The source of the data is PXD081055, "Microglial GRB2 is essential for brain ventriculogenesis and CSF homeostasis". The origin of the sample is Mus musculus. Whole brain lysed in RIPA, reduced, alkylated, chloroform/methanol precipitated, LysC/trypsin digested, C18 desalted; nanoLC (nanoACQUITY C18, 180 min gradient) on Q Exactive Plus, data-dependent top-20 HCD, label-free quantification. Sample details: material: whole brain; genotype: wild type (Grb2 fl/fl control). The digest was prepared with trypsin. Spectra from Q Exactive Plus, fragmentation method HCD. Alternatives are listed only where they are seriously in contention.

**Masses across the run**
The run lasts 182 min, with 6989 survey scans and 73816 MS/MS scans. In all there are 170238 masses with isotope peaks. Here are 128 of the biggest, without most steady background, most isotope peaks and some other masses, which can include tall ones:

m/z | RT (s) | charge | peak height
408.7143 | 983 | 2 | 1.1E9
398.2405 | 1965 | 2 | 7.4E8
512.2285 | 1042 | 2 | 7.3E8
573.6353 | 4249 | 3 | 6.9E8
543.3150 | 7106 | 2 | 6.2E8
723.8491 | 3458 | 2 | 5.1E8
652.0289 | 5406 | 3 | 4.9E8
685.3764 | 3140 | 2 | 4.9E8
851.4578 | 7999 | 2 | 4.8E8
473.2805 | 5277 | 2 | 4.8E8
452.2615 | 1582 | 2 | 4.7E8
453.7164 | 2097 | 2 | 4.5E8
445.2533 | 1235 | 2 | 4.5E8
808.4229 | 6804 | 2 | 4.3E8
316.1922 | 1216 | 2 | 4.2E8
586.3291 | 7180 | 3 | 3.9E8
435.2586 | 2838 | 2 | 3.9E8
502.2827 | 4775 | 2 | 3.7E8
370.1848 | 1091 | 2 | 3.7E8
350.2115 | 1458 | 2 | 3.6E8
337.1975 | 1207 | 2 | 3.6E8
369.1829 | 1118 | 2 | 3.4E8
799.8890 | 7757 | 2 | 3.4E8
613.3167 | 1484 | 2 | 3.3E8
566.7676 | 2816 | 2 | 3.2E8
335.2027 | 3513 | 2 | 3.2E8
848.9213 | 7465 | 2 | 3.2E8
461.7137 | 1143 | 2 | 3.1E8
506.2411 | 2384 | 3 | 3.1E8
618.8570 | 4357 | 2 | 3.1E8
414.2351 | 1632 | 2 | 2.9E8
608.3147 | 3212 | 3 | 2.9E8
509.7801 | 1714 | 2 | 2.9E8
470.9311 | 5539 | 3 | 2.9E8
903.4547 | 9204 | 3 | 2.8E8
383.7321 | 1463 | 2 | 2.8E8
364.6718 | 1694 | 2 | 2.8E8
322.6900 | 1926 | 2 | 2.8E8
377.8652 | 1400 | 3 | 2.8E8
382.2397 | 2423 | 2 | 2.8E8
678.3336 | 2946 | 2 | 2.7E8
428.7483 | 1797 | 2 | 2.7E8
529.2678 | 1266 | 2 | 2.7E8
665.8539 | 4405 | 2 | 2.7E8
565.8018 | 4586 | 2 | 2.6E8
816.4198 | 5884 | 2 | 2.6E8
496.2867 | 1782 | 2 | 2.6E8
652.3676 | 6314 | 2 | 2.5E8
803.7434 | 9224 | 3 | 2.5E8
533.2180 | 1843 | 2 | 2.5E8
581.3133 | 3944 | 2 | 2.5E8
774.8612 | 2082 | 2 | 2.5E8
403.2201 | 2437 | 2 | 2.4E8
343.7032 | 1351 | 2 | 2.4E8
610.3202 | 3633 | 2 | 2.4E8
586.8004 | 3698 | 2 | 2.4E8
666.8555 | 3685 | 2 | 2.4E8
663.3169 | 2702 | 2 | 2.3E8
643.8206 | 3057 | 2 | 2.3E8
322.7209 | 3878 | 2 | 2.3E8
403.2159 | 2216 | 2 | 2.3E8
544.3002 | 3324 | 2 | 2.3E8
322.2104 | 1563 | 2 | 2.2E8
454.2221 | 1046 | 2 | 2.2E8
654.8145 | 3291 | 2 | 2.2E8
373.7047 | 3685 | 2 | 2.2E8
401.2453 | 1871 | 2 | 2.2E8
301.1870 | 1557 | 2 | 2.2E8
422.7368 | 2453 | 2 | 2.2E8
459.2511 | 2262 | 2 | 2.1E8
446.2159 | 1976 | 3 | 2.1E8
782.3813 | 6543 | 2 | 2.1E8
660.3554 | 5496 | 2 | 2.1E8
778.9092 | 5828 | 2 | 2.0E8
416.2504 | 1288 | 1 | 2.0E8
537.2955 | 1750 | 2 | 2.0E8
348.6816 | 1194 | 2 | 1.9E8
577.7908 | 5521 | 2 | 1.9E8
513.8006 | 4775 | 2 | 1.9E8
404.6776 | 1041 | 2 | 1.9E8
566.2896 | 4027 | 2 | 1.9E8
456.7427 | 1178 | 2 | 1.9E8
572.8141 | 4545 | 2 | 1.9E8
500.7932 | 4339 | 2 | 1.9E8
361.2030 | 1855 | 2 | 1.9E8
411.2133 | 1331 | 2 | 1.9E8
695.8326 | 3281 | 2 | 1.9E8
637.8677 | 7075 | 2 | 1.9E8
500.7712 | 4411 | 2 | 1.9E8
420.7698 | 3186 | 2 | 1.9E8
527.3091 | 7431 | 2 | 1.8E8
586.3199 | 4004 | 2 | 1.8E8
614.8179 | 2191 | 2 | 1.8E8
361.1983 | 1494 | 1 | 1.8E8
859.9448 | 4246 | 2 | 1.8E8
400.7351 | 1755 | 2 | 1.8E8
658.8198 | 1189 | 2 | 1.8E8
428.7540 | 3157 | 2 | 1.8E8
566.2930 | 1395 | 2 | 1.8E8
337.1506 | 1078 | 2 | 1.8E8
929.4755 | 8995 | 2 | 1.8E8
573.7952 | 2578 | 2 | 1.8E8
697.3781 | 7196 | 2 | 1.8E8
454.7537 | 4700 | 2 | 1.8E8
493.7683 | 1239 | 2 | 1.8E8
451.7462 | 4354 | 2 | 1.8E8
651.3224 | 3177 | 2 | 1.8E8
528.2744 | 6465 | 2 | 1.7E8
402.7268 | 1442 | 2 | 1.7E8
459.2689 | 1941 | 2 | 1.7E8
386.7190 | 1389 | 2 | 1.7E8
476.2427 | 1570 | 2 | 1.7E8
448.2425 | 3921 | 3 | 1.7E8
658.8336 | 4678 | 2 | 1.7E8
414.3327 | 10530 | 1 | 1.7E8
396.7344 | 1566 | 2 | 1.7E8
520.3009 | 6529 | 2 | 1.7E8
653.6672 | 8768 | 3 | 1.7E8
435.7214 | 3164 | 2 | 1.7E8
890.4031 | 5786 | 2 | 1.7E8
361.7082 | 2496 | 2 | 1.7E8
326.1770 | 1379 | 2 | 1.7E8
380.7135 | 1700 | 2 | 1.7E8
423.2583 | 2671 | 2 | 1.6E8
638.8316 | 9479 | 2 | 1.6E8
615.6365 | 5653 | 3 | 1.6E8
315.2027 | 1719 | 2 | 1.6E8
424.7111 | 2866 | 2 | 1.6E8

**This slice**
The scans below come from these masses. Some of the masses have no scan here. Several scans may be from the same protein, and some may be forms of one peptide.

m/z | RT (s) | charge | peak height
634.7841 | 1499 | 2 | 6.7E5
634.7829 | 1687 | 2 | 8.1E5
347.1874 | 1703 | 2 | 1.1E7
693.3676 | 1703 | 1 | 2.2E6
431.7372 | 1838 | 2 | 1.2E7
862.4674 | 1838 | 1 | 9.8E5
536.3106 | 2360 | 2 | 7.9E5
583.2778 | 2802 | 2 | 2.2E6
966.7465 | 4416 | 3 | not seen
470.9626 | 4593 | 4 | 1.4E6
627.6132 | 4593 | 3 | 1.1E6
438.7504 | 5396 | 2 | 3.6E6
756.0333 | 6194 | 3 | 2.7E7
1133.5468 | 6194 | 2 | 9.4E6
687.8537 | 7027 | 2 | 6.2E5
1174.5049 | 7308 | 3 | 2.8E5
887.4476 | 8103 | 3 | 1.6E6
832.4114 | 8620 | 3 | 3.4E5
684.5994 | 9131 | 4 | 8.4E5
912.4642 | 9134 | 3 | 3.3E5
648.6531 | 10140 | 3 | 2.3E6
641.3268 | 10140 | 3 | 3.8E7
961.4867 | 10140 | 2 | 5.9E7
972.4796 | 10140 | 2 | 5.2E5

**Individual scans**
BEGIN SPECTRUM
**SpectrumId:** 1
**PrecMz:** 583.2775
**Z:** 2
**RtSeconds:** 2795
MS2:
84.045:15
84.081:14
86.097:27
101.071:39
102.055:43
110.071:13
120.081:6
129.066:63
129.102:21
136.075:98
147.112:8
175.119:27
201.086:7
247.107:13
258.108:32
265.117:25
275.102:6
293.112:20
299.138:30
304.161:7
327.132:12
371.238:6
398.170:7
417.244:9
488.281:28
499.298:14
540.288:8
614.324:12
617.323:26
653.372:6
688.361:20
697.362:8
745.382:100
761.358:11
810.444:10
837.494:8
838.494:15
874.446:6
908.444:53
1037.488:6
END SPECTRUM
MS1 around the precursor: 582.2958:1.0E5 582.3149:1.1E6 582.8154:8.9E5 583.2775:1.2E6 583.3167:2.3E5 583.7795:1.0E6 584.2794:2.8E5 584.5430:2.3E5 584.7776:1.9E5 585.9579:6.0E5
Peak labels: 175.119 [y1+ +R] | 304.161 [y2+ +E] | 417.244 [y3+ +L] | 488.281 [y4+ +A] | 617.323 [y5+ +E] | 688.361 [y6+ +A] | 745.382 [y7+ +G] | 908.444 [y8+ +Y] | 1037.488 [y9+ +E] | 129.066 [b2+ +GA] | 258.108 [b3+ +E] | 101.071 [a2+] | 201.086 [internal AE] | 265.117 [internal EY-CO] | 275.102 [internal EY-H2O] | 293.112 [internal EY] | 84.045 [E-H2O immonium] | 86.097 [L/I immonium] | 102.055 [E immonium] | 136.075 [Y immonium]
Peptide candidates:
1. GAEYGAEALER - 0.99

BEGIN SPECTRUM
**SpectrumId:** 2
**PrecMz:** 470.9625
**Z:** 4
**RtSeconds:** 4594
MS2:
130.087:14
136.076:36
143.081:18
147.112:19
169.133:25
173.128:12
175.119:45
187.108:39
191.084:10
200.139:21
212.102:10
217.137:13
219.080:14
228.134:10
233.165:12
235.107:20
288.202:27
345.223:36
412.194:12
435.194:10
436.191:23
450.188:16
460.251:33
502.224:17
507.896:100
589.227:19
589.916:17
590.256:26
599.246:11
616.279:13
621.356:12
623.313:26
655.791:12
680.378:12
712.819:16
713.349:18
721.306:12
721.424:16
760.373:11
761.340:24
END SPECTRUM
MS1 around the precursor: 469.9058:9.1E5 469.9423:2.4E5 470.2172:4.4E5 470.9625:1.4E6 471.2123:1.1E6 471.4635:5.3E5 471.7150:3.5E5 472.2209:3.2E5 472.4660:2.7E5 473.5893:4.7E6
Peak labels: 175.119 [y1+ +R] | 345.223 [y3+ +VA] | 460.251 [y4+ +D] | 623.313 [y5+ +Y] | 760.373 [y6+ +H] | 599.246 [y10++] | 655.791 [y11++ +I] | 712.819 [y12++ +N] | 761.340 [y13++ +P] | 507.896 [y13+++] | 589.916 [y15+++ +MD] | 217.137 [a2+] | 200.139 [internal NI-CO] | 212.102 [internal PN] | 228.134 [internal NI] | 136.076 [Y immonium] | 590.256 [y15+++ isotope]
Peptide candidates:
1. IMDPNIVGNEHYDVAR with a calcium ion in place of two protons (+37.947 Da) (unlocalised) - 0.90

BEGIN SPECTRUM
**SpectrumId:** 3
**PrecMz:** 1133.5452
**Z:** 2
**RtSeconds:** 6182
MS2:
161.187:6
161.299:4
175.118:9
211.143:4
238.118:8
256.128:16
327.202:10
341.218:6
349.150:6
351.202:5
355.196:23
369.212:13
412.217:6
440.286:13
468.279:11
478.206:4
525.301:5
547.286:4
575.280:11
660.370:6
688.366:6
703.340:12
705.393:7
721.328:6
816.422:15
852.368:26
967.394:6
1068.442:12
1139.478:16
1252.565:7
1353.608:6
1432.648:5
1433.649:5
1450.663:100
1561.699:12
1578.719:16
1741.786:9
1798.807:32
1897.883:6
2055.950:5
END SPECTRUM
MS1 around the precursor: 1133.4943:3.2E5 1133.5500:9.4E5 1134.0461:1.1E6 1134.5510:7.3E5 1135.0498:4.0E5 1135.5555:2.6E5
Peak labels: 175.118 [y1+ +R] | 721.328 [y6+] | 852.368 [y7+ +M] | 967.394 [y8+ +D] | 1068.442 [y9+ +T] | 1139.478 [y10+ +A] | 1252.565 [y11+ +L] | 1353.608 [y12+ +T] | 1450.663 [y13+ +P] | 1578.719 [y14+ +Q] | 1741.786 [y15+ +Y] | 1798.807 [y16+ +G] | 1897.883 [y17+ +V] | 2055.950 [y19+ +SA] | 211.143 [b2+ +IP] | 369.212 [b4+ +SA] | 468.279 [b5+ +V] | 525.301 [b6+ +G] | 688.366 [b7+ +Y] | 816.422 [b8+ +Q] | 1432.648 [y13-H2O+] | 1561.699 [y14-NH3+] | 351.202 [b4-H2O+] | 341.218 [a4+] | 440.286 [a5+] | 660.370 [a7+] | 238.118 [internal PSA-H2O] | 256.128 [internal PSA] | 349.150 [internal GYQ] | 355.196 [internal PSAV] | 412.217 [internal PSAVG] | 575.280 [internal PSAVGY] | 1433.649 [y13-H2O+ isotope]
Peptide candidates:
1. IPSAVGYQPTLATDMGTMQER - 0.99

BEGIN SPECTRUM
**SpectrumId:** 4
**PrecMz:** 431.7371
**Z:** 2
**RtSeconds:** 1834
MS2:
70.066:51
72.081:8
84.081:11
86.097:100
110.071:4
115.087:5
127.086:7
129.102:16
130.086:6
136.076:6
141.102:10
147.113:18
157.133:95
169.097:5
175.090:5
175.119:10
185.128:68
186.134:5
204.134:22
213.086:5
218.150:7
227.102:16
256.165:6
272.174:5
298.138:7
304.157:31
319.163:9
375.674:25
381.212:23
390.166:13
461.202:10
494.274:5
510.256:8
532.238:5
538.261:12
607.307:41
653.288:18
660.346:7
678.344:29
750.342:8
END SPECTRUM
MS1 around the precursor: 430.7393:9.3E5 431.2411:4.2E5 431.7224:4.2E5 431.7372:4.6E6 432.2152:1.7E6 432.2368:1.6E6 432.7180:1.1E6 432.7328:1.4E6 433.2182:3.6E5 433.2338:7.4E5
Peak labels: 147.113 [y1+ +K] | 218.150 [y2+ +A] | 381.212 [y3+ +Y] | 510.256 [y4+ +E] | 607.307 [y5+ +P] | 304.157 [y5++] | 678.344 [y6+ +A] | 185.128 [b2+ +AL] | 256.165 [b3+ +A] | 129.102 [y1-H2O+] | 130.086 [y1-NH3+] | 157.133 [a2+] | 141.102 [internal AP-CO] | 169.097 [internal AP] | 227.102 [internal PE] | 298.138 [internal APE] | 390.166 [internal PEY] | 461.202 [internal APEY] | 70.066 [P immonium] | 84.081 [K-NH3 immonium] | 86.097 [L/I immonium] | 136.076 [Y immonium] | 186.134 [b2+ isotope]
Peptide candidates:
1. ALAPEYAK - 0.99

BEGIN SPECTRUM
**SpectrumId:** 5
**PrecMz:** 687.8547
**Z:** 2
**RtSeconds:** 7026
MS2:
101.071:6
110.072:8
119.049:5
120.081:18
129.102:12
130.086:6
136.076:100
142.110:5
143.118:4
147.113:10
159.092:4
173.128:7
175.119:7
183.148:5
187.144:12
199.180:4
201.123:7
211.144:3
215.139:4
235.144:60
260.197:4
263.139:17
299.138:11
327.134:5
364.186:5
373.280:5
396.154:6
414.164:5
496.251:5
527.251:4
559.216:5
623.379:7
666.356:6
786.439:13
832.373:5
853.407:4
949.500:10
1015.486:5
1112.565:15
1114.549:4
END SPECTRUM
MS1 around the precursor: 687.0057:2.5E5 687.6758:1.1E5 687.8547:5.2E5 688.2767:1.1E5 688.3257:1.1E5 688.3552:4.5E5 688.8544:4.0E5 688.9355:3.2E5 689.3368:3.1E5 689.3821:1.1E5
Peak labels: 147.113 [y1+ +K] | 260.197 [y2+ +L] | 373.280 [y3+ +L] | 623.379 [y5+ +SY] | 786.439 [y6+ +Y] | 949.500 [y7+ +Y] | 1112.565 [y8+ +Y] | 263.139 [b2+ +YV] | 129.102 [y1-H2O+] | 130.086 [y1-NH3+] | 235.144 [a2+] | 299.138 [internal YY-CO] | 327.134 [internal YY] | 364.186 [internal SYL] | 396.154 [internal YYS-H2O] | 414.164 [internal YYS] | 527.251 [internal YSYL] | 136.076 [Y immonium]
Peptide candidates:
1. YVYYYSYLLK - 0.99

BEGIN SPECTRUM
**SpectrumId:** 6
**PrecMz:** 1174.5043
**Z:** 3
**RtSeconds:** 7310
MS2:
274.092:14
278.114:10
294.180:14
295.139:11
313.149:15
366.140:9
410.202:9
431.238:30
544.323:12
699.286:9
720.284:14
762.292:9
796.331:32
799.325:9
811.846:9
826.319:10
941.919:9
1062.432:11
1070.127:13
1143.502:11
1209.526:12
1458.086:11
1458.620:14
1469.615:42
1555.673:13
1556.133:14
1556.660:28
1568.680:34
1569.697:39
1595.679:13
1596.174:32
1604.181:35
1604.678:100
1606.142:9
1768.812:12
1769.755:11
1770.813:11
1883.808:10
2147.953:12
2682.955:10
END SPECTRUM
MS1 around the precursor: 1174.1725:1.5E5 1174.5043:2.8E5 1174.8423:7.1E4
Peak labels: 294.180 [y2+ +FK] | 431.238 [y3+ +H] | 544.323 [y4+ +L] | 1770.813 [y15+] | 2147.953 [y18+ +FDD] | 1556.660 [y26++] | 313.149 [b3+ +SPQ] | 410.202 [b4+ +P] | 1596.174 [y27-H2O++] | 295.139 [b3-H2O+] | 1606.142 [b28-NH3++] | 699.286 [internal PVEEED]
Peptide candidates:
1. SPQPPVEEEDEHFDDTVVCLDTYNCDLHFK - 0.90

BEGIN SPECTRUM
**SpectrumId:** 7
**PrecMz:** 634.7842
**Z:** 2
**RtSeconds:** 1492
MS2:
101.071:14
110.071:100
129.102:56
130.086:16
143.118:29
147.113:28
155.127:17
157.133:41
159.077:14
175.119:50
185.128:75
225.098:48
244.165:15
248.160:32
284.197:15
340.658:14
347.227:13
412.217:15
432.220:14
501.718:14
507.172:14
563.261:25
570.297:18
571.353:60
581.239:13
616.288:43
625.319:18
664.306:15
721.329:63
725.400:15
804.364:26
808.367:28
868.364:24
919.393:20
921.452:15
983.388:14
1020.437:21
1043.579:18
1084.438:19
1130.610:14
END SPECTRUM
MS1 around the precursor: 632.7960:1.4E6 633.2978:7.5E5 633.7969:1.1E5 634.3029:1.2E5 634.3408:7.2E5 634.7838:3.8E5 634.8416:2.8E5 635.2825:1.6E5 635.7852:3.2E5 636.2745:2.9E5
Peak labels: 175.119 [y1+ +R] | 432.220 [y3+ +QE] | 563.261 [y4+ +M] | 664.306 [y5+ +T] | 721.329 [y6+ +G] | 868.364 [y7+ +M[Oxidation]] | 983.388 [y8+ +D] | 1084.438 [y9+ +T] | 185.128 [b2+ +LA] | 804.364 [y7-CH4SO+] | 919.393 [y8-CH4SO+] | 1020.437 [y9-CH4SO+] | 157.133 [a2+] | 101.071 [Q immonium]
Peptide candidates:
1. LATDM[Oxidation]GTMQER - 0.99

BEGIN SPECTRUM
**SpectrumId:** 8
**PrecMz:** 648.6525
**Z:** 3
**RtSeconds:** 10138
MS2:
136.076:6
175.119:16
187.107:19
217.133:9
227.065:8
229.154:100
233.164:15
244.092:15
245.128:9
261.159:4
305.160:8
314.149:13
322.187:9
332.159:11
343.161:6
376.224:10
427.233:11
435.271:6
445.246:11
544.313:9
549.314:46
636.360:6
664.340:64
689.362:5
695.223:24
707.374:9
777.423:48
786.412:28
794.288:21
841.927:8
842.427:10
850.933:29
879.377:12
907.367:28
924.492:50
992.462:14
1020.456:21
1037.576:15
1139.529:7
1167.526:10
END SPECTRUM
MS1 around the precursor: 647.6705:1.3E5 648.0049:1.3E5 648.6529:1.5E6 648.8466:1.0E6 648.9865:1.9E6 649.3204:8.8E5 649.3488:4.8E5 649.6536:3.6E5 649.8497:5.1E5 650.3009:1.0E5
Peak labels: 175.119 [y1+ +R] | 322.187 [y2+ +F] | 435.271 [y3+ +I] | 549.314 [y4+ +N] | 664.340 [y5+ +D] | 777.423 [y6+ +I] | 924.492 [y7+ +F] | 1037.576 [y8+ +L] | 786.412 [y13++] | 850.933 [y14++ +E] | 244.092 [b2+ +DQ] | 695.223 [b6+] | 794.288 [b7+ +V] | 907.367 [b8+ +L] | 1020.456 [b9+ +L] | 1167.526 [b10+ +F] | 305.160 [y2-NH3+] | 841.927 [y14-H2O++] | 842.427 [y14-NH3++] | 227.065 [b2-NH3+] | 879.377 [a8+] | 992.462 [a9+] | 1139.529 [a10+] | 233.164 [internal LF-CO] | 261.159 [internal LF] | 343.161 [internal IDN]
Peptide candidates:
1. DQEGQDVLLFIDNIFR with a sodium ion in place of a proton (+21.982 Da) (unlocalised) - 0.90

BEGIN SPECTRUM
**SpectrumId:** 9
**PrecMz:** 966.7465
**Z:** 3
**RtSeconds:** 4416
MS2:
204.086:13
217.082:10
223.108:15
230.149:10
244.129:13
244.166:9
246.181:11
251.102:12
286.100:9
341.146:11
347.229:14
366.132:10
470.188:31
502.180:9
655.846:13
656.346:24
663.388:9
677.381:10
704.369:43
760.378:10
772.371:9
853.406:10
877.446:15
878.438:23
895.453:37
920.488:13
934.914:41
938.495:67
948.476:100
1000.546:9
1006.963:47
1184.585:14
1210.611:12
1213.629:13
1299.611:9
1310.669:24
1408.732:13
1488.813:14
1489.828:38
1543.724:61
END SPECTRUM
Peak labels: 246.181 [y2+ +KV] | 347.229 [y3+ +T] | 1184.585 [y10+] | 1299.611 [y11+ +D] | 1543.724 [y13+ +PF] | 772.371 [y13++] | 1006.963 [y17++] | 251.102 [b2+ +YS] | 366.132 [b3+ +D] | 223.108 [a2+] | 341.146 [internal PEN] | 470.188 [internal PENE]
Peptide candidates:
1. YSDTTDSDPENEPFDEDQHSQITKV via the M+1 peak - 0.90

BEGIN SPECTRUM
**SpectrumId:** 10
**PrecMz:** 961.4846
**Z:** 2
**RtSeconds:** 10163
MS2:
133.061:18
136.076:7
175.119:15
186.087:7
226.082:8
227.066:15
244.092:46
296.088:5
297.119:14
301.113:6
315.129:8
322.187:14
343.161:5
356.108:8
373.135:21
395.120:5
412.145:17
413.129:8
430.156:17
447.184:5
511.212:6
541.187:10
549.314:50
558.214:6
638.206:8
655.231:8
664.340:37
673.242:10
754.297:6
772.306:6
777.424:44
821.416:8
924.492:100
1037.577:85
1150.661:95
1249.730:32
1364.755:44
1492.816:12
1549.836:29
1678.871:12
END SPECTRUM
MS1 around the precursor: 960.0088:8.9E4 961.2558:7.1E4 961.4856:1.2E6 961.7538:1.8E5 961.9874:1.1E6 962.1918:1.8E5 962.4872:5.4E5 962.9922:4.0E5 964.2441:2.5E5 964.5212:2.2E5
Against scan 8, this peptide measures about 21.98 Da lighter. Shared peaks include scan 8's b2+, y1+, y2+, y4+, y5+, y6+, y7+ and y8+. Moved by the same mass: that scan's b6+ to 673.242, b7+ to 772.306.
Peak labels: 175.119 [y1+ +R] | 322.187 [y2+ +F] | 549.314 [y4+ +NI] | 664.340 [y5+ +D] | 777.424 [y6+ +I] | 924.492 [y7+ +F] | 1037.577 [y8+ +L] | 1150.661 [y9+ +L] | 1249.730 [y10+ +V] | 1364.755 [y11+ +D] | 1492.816 [y12+ +Q] | 1549.836 [y13+ +G] | 1678.871 [y14+ +E] | 244.092 [b2+ +DQ] | 373.135 [b3+ +E] | 430.156 [b4+ +G] | 558.214 [b5+ +Q] | 673.242 [b6+ +D] | 772.306 [b7+ +V] | 226.082 [b2-H2O+] | 227.066 [b2-NH3+] | 356.108 [b3-NH3+] | 412.145 [b4-H2O+] | 413.129 [b4-NH3+] | 541.187 [b5-NH3+] | 655.231 [b6-H2O+] | 754.297 [b7-H2O+] | 186.087 [internal GQ] | 297.119 [internal QEG-H2O] | 301.113 [internal GQD] | 315.129 [internal QEG] | 343.161 [internal QDV]
Peptide candidates:
1. DQEGQDVLLFIDNIFR - 0.99

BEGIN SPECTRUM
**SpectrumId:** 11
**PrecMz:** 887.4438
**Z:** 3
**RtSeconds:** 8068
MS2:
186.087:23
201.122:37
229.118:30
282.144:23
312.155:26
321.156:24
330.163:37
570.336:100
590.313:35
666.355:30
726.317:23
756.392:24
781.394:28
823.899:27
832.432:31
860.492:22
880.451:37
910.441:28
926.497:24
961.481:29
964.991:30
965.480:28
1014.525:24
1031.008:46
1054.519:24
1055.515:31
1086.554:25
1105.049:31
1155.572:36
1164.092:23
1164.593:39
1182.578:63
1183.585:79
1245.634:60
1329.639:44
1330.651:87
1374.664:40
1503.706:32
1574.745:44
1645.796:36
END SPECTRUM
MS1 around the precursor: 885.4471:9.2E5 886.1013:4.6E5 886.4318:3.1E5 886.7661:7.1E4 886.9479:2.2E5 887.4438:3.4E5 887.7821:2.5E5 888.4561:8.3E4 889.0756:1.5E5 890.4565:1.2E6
Peak labels: 590.313 [y5+] | 832.432 [y7+ +LE] | 961.481 [y8+ +E] | 1245.634 [y12+] | 1374.664 [y13+ +E] | 1503.706 [y14+ +E] | 1574.745 [y15+ +A] | 1645.796 [y16+ +A] | 964.991 [y19++ +GLL] | 1014.525 [y20++ +V] | 1164.092 [y23++ +PTT] | 1155.572 [y23-NH3++] | 1164.593 [y23++ isotope]
Peptide candidates:
1. ADFPTTVGLLAAEEGGGLELEGEKEK - 0.90

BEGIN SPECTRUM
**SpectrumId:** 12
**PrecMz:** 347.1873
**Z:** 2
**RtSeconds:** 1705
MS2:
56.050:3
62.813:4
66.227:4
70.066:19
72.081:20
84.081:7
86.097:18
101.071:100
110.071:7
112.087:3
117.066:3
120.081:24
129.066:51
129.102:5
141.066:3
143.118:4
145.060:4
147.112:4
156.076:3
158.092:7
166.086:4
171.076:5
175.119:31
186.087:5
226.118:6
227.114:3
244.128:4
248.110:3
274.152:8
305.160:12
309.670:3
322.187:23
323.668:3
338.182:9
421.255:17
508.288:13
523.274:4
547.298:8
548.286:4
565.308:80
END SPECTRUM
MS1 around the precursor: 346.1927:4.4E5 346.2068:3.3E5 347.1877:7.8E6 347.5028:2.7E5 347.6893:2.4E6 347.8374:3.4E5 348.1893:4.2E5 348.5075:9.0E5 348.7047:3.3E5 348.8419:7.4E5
Peak labels: 175.119 [y1+ +R] | 322.187 [y2+ +F] | 421.255 [y3+ +V] | 508.288 [y4+ +S] | 565.308 [y5+ +G] | 129.066 [b2+ +GA] | 186.087 [b3+ +G] | 305.160 [y2-NH3+] | 547.298 [y5-H2O+] | 548.286 [y5-NH3+] | 274.152 [y5-H2O++] | 309.670 [y6-H2O++] | 101.071 [a2+] | 158.092 [a3+] | 338.182 [parent-H2O++] | 117.066 [internal GS-CO] | 145.060 [internal GS] | 226.118 [internal GSV-H2O] | 244.128 [internal GSV] | 72.081 [V immonium] | 112.087 [R-NH3 immonium] | 120.081 [F immonium]
Peptide candidates:
1. GAGSVFR - 0.99

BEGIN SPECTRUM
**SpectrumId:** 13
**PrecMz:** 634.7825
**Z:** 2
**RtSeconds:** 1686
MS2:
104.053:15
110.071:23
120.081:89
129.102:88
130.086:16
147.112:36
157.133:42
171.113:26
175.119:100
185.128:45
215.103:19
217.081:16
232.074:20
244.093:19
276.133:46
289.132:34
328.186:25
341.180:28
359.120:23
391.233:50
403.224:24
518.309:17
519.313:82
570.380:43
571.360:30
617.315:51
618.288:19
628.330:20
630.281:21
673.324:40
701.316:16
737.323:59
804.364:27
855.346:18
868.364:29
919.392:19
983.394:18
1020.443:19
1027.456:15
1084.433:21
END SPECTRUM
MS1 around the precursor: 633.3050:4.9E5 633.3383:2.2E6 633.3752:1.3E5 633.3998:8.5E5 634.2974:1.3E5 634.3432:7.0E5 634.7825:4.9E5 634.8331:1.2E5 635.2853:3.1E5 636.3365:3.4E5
The same precursor as scan 7, but 3 min later. A modification may sit on another residue here, which would move the fragments between the two sites. The peaks in common include that scan's b2+, y1+, y7+, y8+ and y9+.
Peak labels: 175.119 [y1+ +R] | 737.323 [y6+] | 868.364 [y7+ +M] | 983.394 [y8+ +D] | 1084.433 [y9+ +T] | 185.128 [b2+ +LA] | 673.324 [y6-CH4SO+] | 804.364 [y7-CH4SO+] | 919.392 [y8-CH4SO+] | 1020.443 [y9-CH4SO+] | 157.133 [a2+] | 104.053 [M immonium]
Peptide candidates:
1. LATDMGTM[Oxidation]QER - 0.98

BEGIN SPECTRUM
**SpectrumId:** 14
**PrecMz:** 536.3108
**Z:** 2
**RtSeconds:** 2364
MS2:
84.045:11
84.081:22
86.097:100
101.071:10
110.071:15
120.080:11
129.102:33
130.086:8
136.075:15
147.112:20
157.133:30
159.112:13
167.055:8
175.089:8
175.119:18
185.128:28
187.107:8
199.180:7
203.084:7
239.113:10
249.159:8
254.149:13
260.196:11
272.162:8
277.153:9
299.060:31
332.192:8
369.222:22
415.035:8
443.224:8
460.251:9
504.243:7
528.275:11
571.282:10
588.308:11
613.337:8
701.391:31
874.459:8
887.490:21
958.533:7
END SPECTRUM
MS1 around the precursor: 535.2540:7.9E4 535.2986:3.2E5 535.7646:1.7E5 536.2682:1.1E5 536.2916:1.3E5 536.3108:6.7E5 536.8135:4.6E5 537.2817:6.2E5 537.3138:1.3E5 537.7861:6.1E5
Peak labels: 147.112 [y1+ +K] | 332.192 [y3+ +QG] | 460.251 [y4+ +Q] | 588.308 [y5+ +Q] | 701.391 [y6+ +L] | 887.490 [y8+ +SV] | 958.533 [y9+ +A] | 185.128 [b2+ +LA] | 272.162 [b3+ +S] | 129.102 [y1-H2O+] | 130.086 [y1-NH3+] | 187.107 [y2-NH3+] | 443.224 [y4-NH3+] | 571.282 [y5-NH3+] | 254.149 [b3-H2O+] | 157.133 [a2+] | 84.045 [Q-NH3 immonium] | 84.081 [K-NH3 immonium] | 86.097 [L/I immonium] | 101.071 [Q immonium]
Peptide candidates:
1. LASVLQQQGK - 0.99

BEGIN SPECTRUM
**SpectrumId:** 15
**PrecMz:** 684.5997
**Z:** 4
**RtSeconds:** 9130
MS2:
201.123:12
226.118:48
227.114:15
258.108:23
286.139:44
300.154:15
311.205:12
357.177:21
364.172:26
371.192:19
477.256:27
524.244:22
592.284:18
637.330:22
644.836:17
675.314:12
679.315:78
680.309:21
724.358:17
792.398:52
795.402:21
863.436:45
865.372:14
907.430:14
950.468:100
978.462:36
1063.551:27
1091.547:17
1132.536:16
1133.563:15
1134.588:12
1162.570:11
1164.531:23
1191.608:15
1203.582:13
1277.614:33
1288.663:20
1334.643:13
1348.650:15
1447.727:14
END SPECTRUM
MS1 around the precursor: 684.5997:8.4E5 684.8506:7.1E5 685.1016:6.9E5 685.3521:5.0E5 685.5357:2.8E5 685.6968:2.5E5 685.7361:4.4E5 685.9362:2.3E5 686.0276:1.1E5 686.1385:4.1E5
Peak labels: 227.114 [y2+ +AH] | 364.172 [y3+ +H] | 477.256 [y4+ +L] | 592.284 [y5+ +D] | 679.315 [y6+ +S] | 792.398 [y7+ +L] | 863.436 [y8+ +A] | 950.468 [y9+ +S] | 1063.551 [y10+ +L] | 1134.588 [y11+ +A] | 1191.608 [y12+ +G] | 1288.663 [y13+ +P] | 644.836 [y13++] | 1133.563 [y23++] | 286.139 [b3+ +VAD] | 357.177 [b4+ +A] | 1334.643 [b14+] | 1447.727 [b15+ +L] | 724.358 [b15++] | 637.330 [b7-H2O+] | 201.123 [internal LS] | 226.118 [internal PGA] | 258.108 [internal ADA] | 300.154 [internal DAL] | 371.192 [internal ADAL]
Peptide candidates:
1. VADALANAAGHLDDLPGALSALSDLHAH - 0.99

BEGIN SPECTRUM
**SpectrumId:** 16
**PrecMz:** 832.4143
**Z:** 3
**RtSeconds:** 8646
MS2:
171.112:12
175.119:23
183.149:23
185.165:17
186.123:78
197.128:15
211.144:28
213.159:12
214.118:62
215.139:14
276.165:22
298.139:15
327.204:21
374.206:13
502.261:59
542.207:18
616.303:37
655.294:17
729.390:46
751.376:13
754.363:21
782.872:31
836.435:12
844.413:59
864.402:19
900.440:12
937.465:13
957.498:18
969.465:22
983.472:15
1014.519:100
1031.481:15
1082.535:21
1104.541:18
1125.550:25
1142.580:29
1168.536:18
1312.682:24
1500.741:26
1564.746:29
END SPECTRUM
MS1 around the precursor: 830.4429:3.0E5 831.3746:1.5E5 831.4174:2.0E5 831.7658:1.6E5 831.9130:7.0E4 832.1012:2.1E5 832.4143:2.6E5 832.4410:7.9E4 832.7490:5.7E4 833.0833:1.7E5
Peak labels: 175.119 [y1+ +R] | 900.440 [y7+] | 1031.481 [y8+ +M] | 1168.536 [y9+ +H] | 1564.746 [y13+] | 782.872 [y13++] | 864.402 [y14++ +Y] | 969.465 [y16++ +PI] | 214.118 [b2+ +NV] | 327.204 [b3+ +I] | 836.435 [y7-CH4SO+] | 1104.541 [y9-CH4SO+] | 1500.741 [y13-CH4SO+] | 186.123 [a2+] | 298.139 [internal PEA] | 374.206 [internal PIY]
Peptide candidates:
1. NVITEPIYPEAVHMFAVNM[Oxidation]FR via the M+1 peak - 0.90

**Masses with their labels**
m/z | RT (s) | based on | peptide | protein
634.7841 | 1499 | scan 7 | LATDM[Oxidation]GTMQER | Atp5f1b
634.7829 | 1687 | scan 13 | LATDMGTM[Oxidation]QER | Atp5f1b
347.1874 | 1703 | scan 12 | GAGSVFR | Rpl8
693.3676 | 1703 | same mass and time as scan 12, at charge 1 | GAGSVFR | Rpl8
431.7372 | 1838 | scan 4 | ALAPEYAK | P4hb
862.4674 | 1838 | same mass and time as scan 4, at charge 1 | ALAPEYAK | P4hb
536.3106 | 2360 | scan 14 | LASVLQQQGK | Ogt
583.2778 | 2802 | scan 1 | GAEYGAEALER | Hba (or a close relative)
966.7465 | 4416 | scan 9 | YSDTTDSDPENEPFDEDQHSQITKV via the M+1 peak | Pten
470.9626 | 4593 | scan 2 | IMDPNIVGNEHYDVAR plus a calcium ion in place of two protons (+37.947 Da), site not determined | Atp5f1b
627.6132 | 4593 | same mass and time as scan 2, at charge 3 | IMDPNIVGNEHYDVAR with a calcium ion in place of two protons (+37.947 Da); the site is not settled | Atp5f1b
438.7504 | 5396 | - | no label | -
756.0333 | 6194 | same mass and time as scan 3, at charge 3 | IPSAVGYQPTLATDMGTMQER | Atp5f1b
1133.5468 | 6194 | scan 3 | IPSAVGYQPTLATDMGTMQER | Atp5f1b
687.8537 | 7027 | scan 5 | YVYYYSYLLK | Pten
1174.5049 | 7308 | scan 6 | SPQPPVEEEDEHFDDTVVCLDTYNCDLHFK | Hnrnpu
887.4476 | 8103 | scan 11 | ADFPTTVGLLAAEEGGGLELEGEKEK | Actl6b
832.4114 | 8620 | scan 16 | NVITEPIYPEAVHMFAVNM[Oxidation]FR via the M+1 peak | Ppp2r5c
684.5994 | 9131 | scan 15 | VADALANAAGHLDDLPGALSALSDLHAH | a variant or close relative of Hba
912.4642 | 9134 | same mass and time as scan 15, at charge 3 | VADALANAAGHLDDLPGALSALSDLHAH | a variant or close relative of Hba
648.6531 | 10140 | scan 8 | DQEGQDVLLFIDNIFR plus a sodium ion in place of a proton (+21.982 Da), site not determined | Atp5f1b
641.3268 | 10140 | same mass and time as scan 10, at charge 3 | DQEGQDVLLFIDNIFR | Atp5f1b
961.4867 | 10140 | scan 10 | DQEGQDVLLFIDNIFR | Atp5f1b
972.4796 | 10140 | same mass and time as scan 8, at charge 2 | DQEGQDVLLFIDNIFR plus a sodium ion in place of a proton (+21.982 Da), site not determined | Atp5f1b

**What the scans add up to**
- Scans 1 and 15: 2 peptides of Hemoglobin subunit alpha (Hba, P01942) or of its close relatives.
- Scans 2, 3, 7, 8, 10 and 13: 4 peptides of ATP synthase F(1) complex catalytic subunit beta, mitochondrial (Atp5f1b, P56480). These scans cover residues 295-310, 325-345 and 407-422 of its 529 residues.
- Scans 5 and 9: 2 peptides of Phosphatidylinositol 3,4,5-trisphosphate 3-phosphatase and dual-specificity protein phosphatase PTEN (Pten, O08586). These scans cover residues 174-183 and 379-403 of its 403 residues.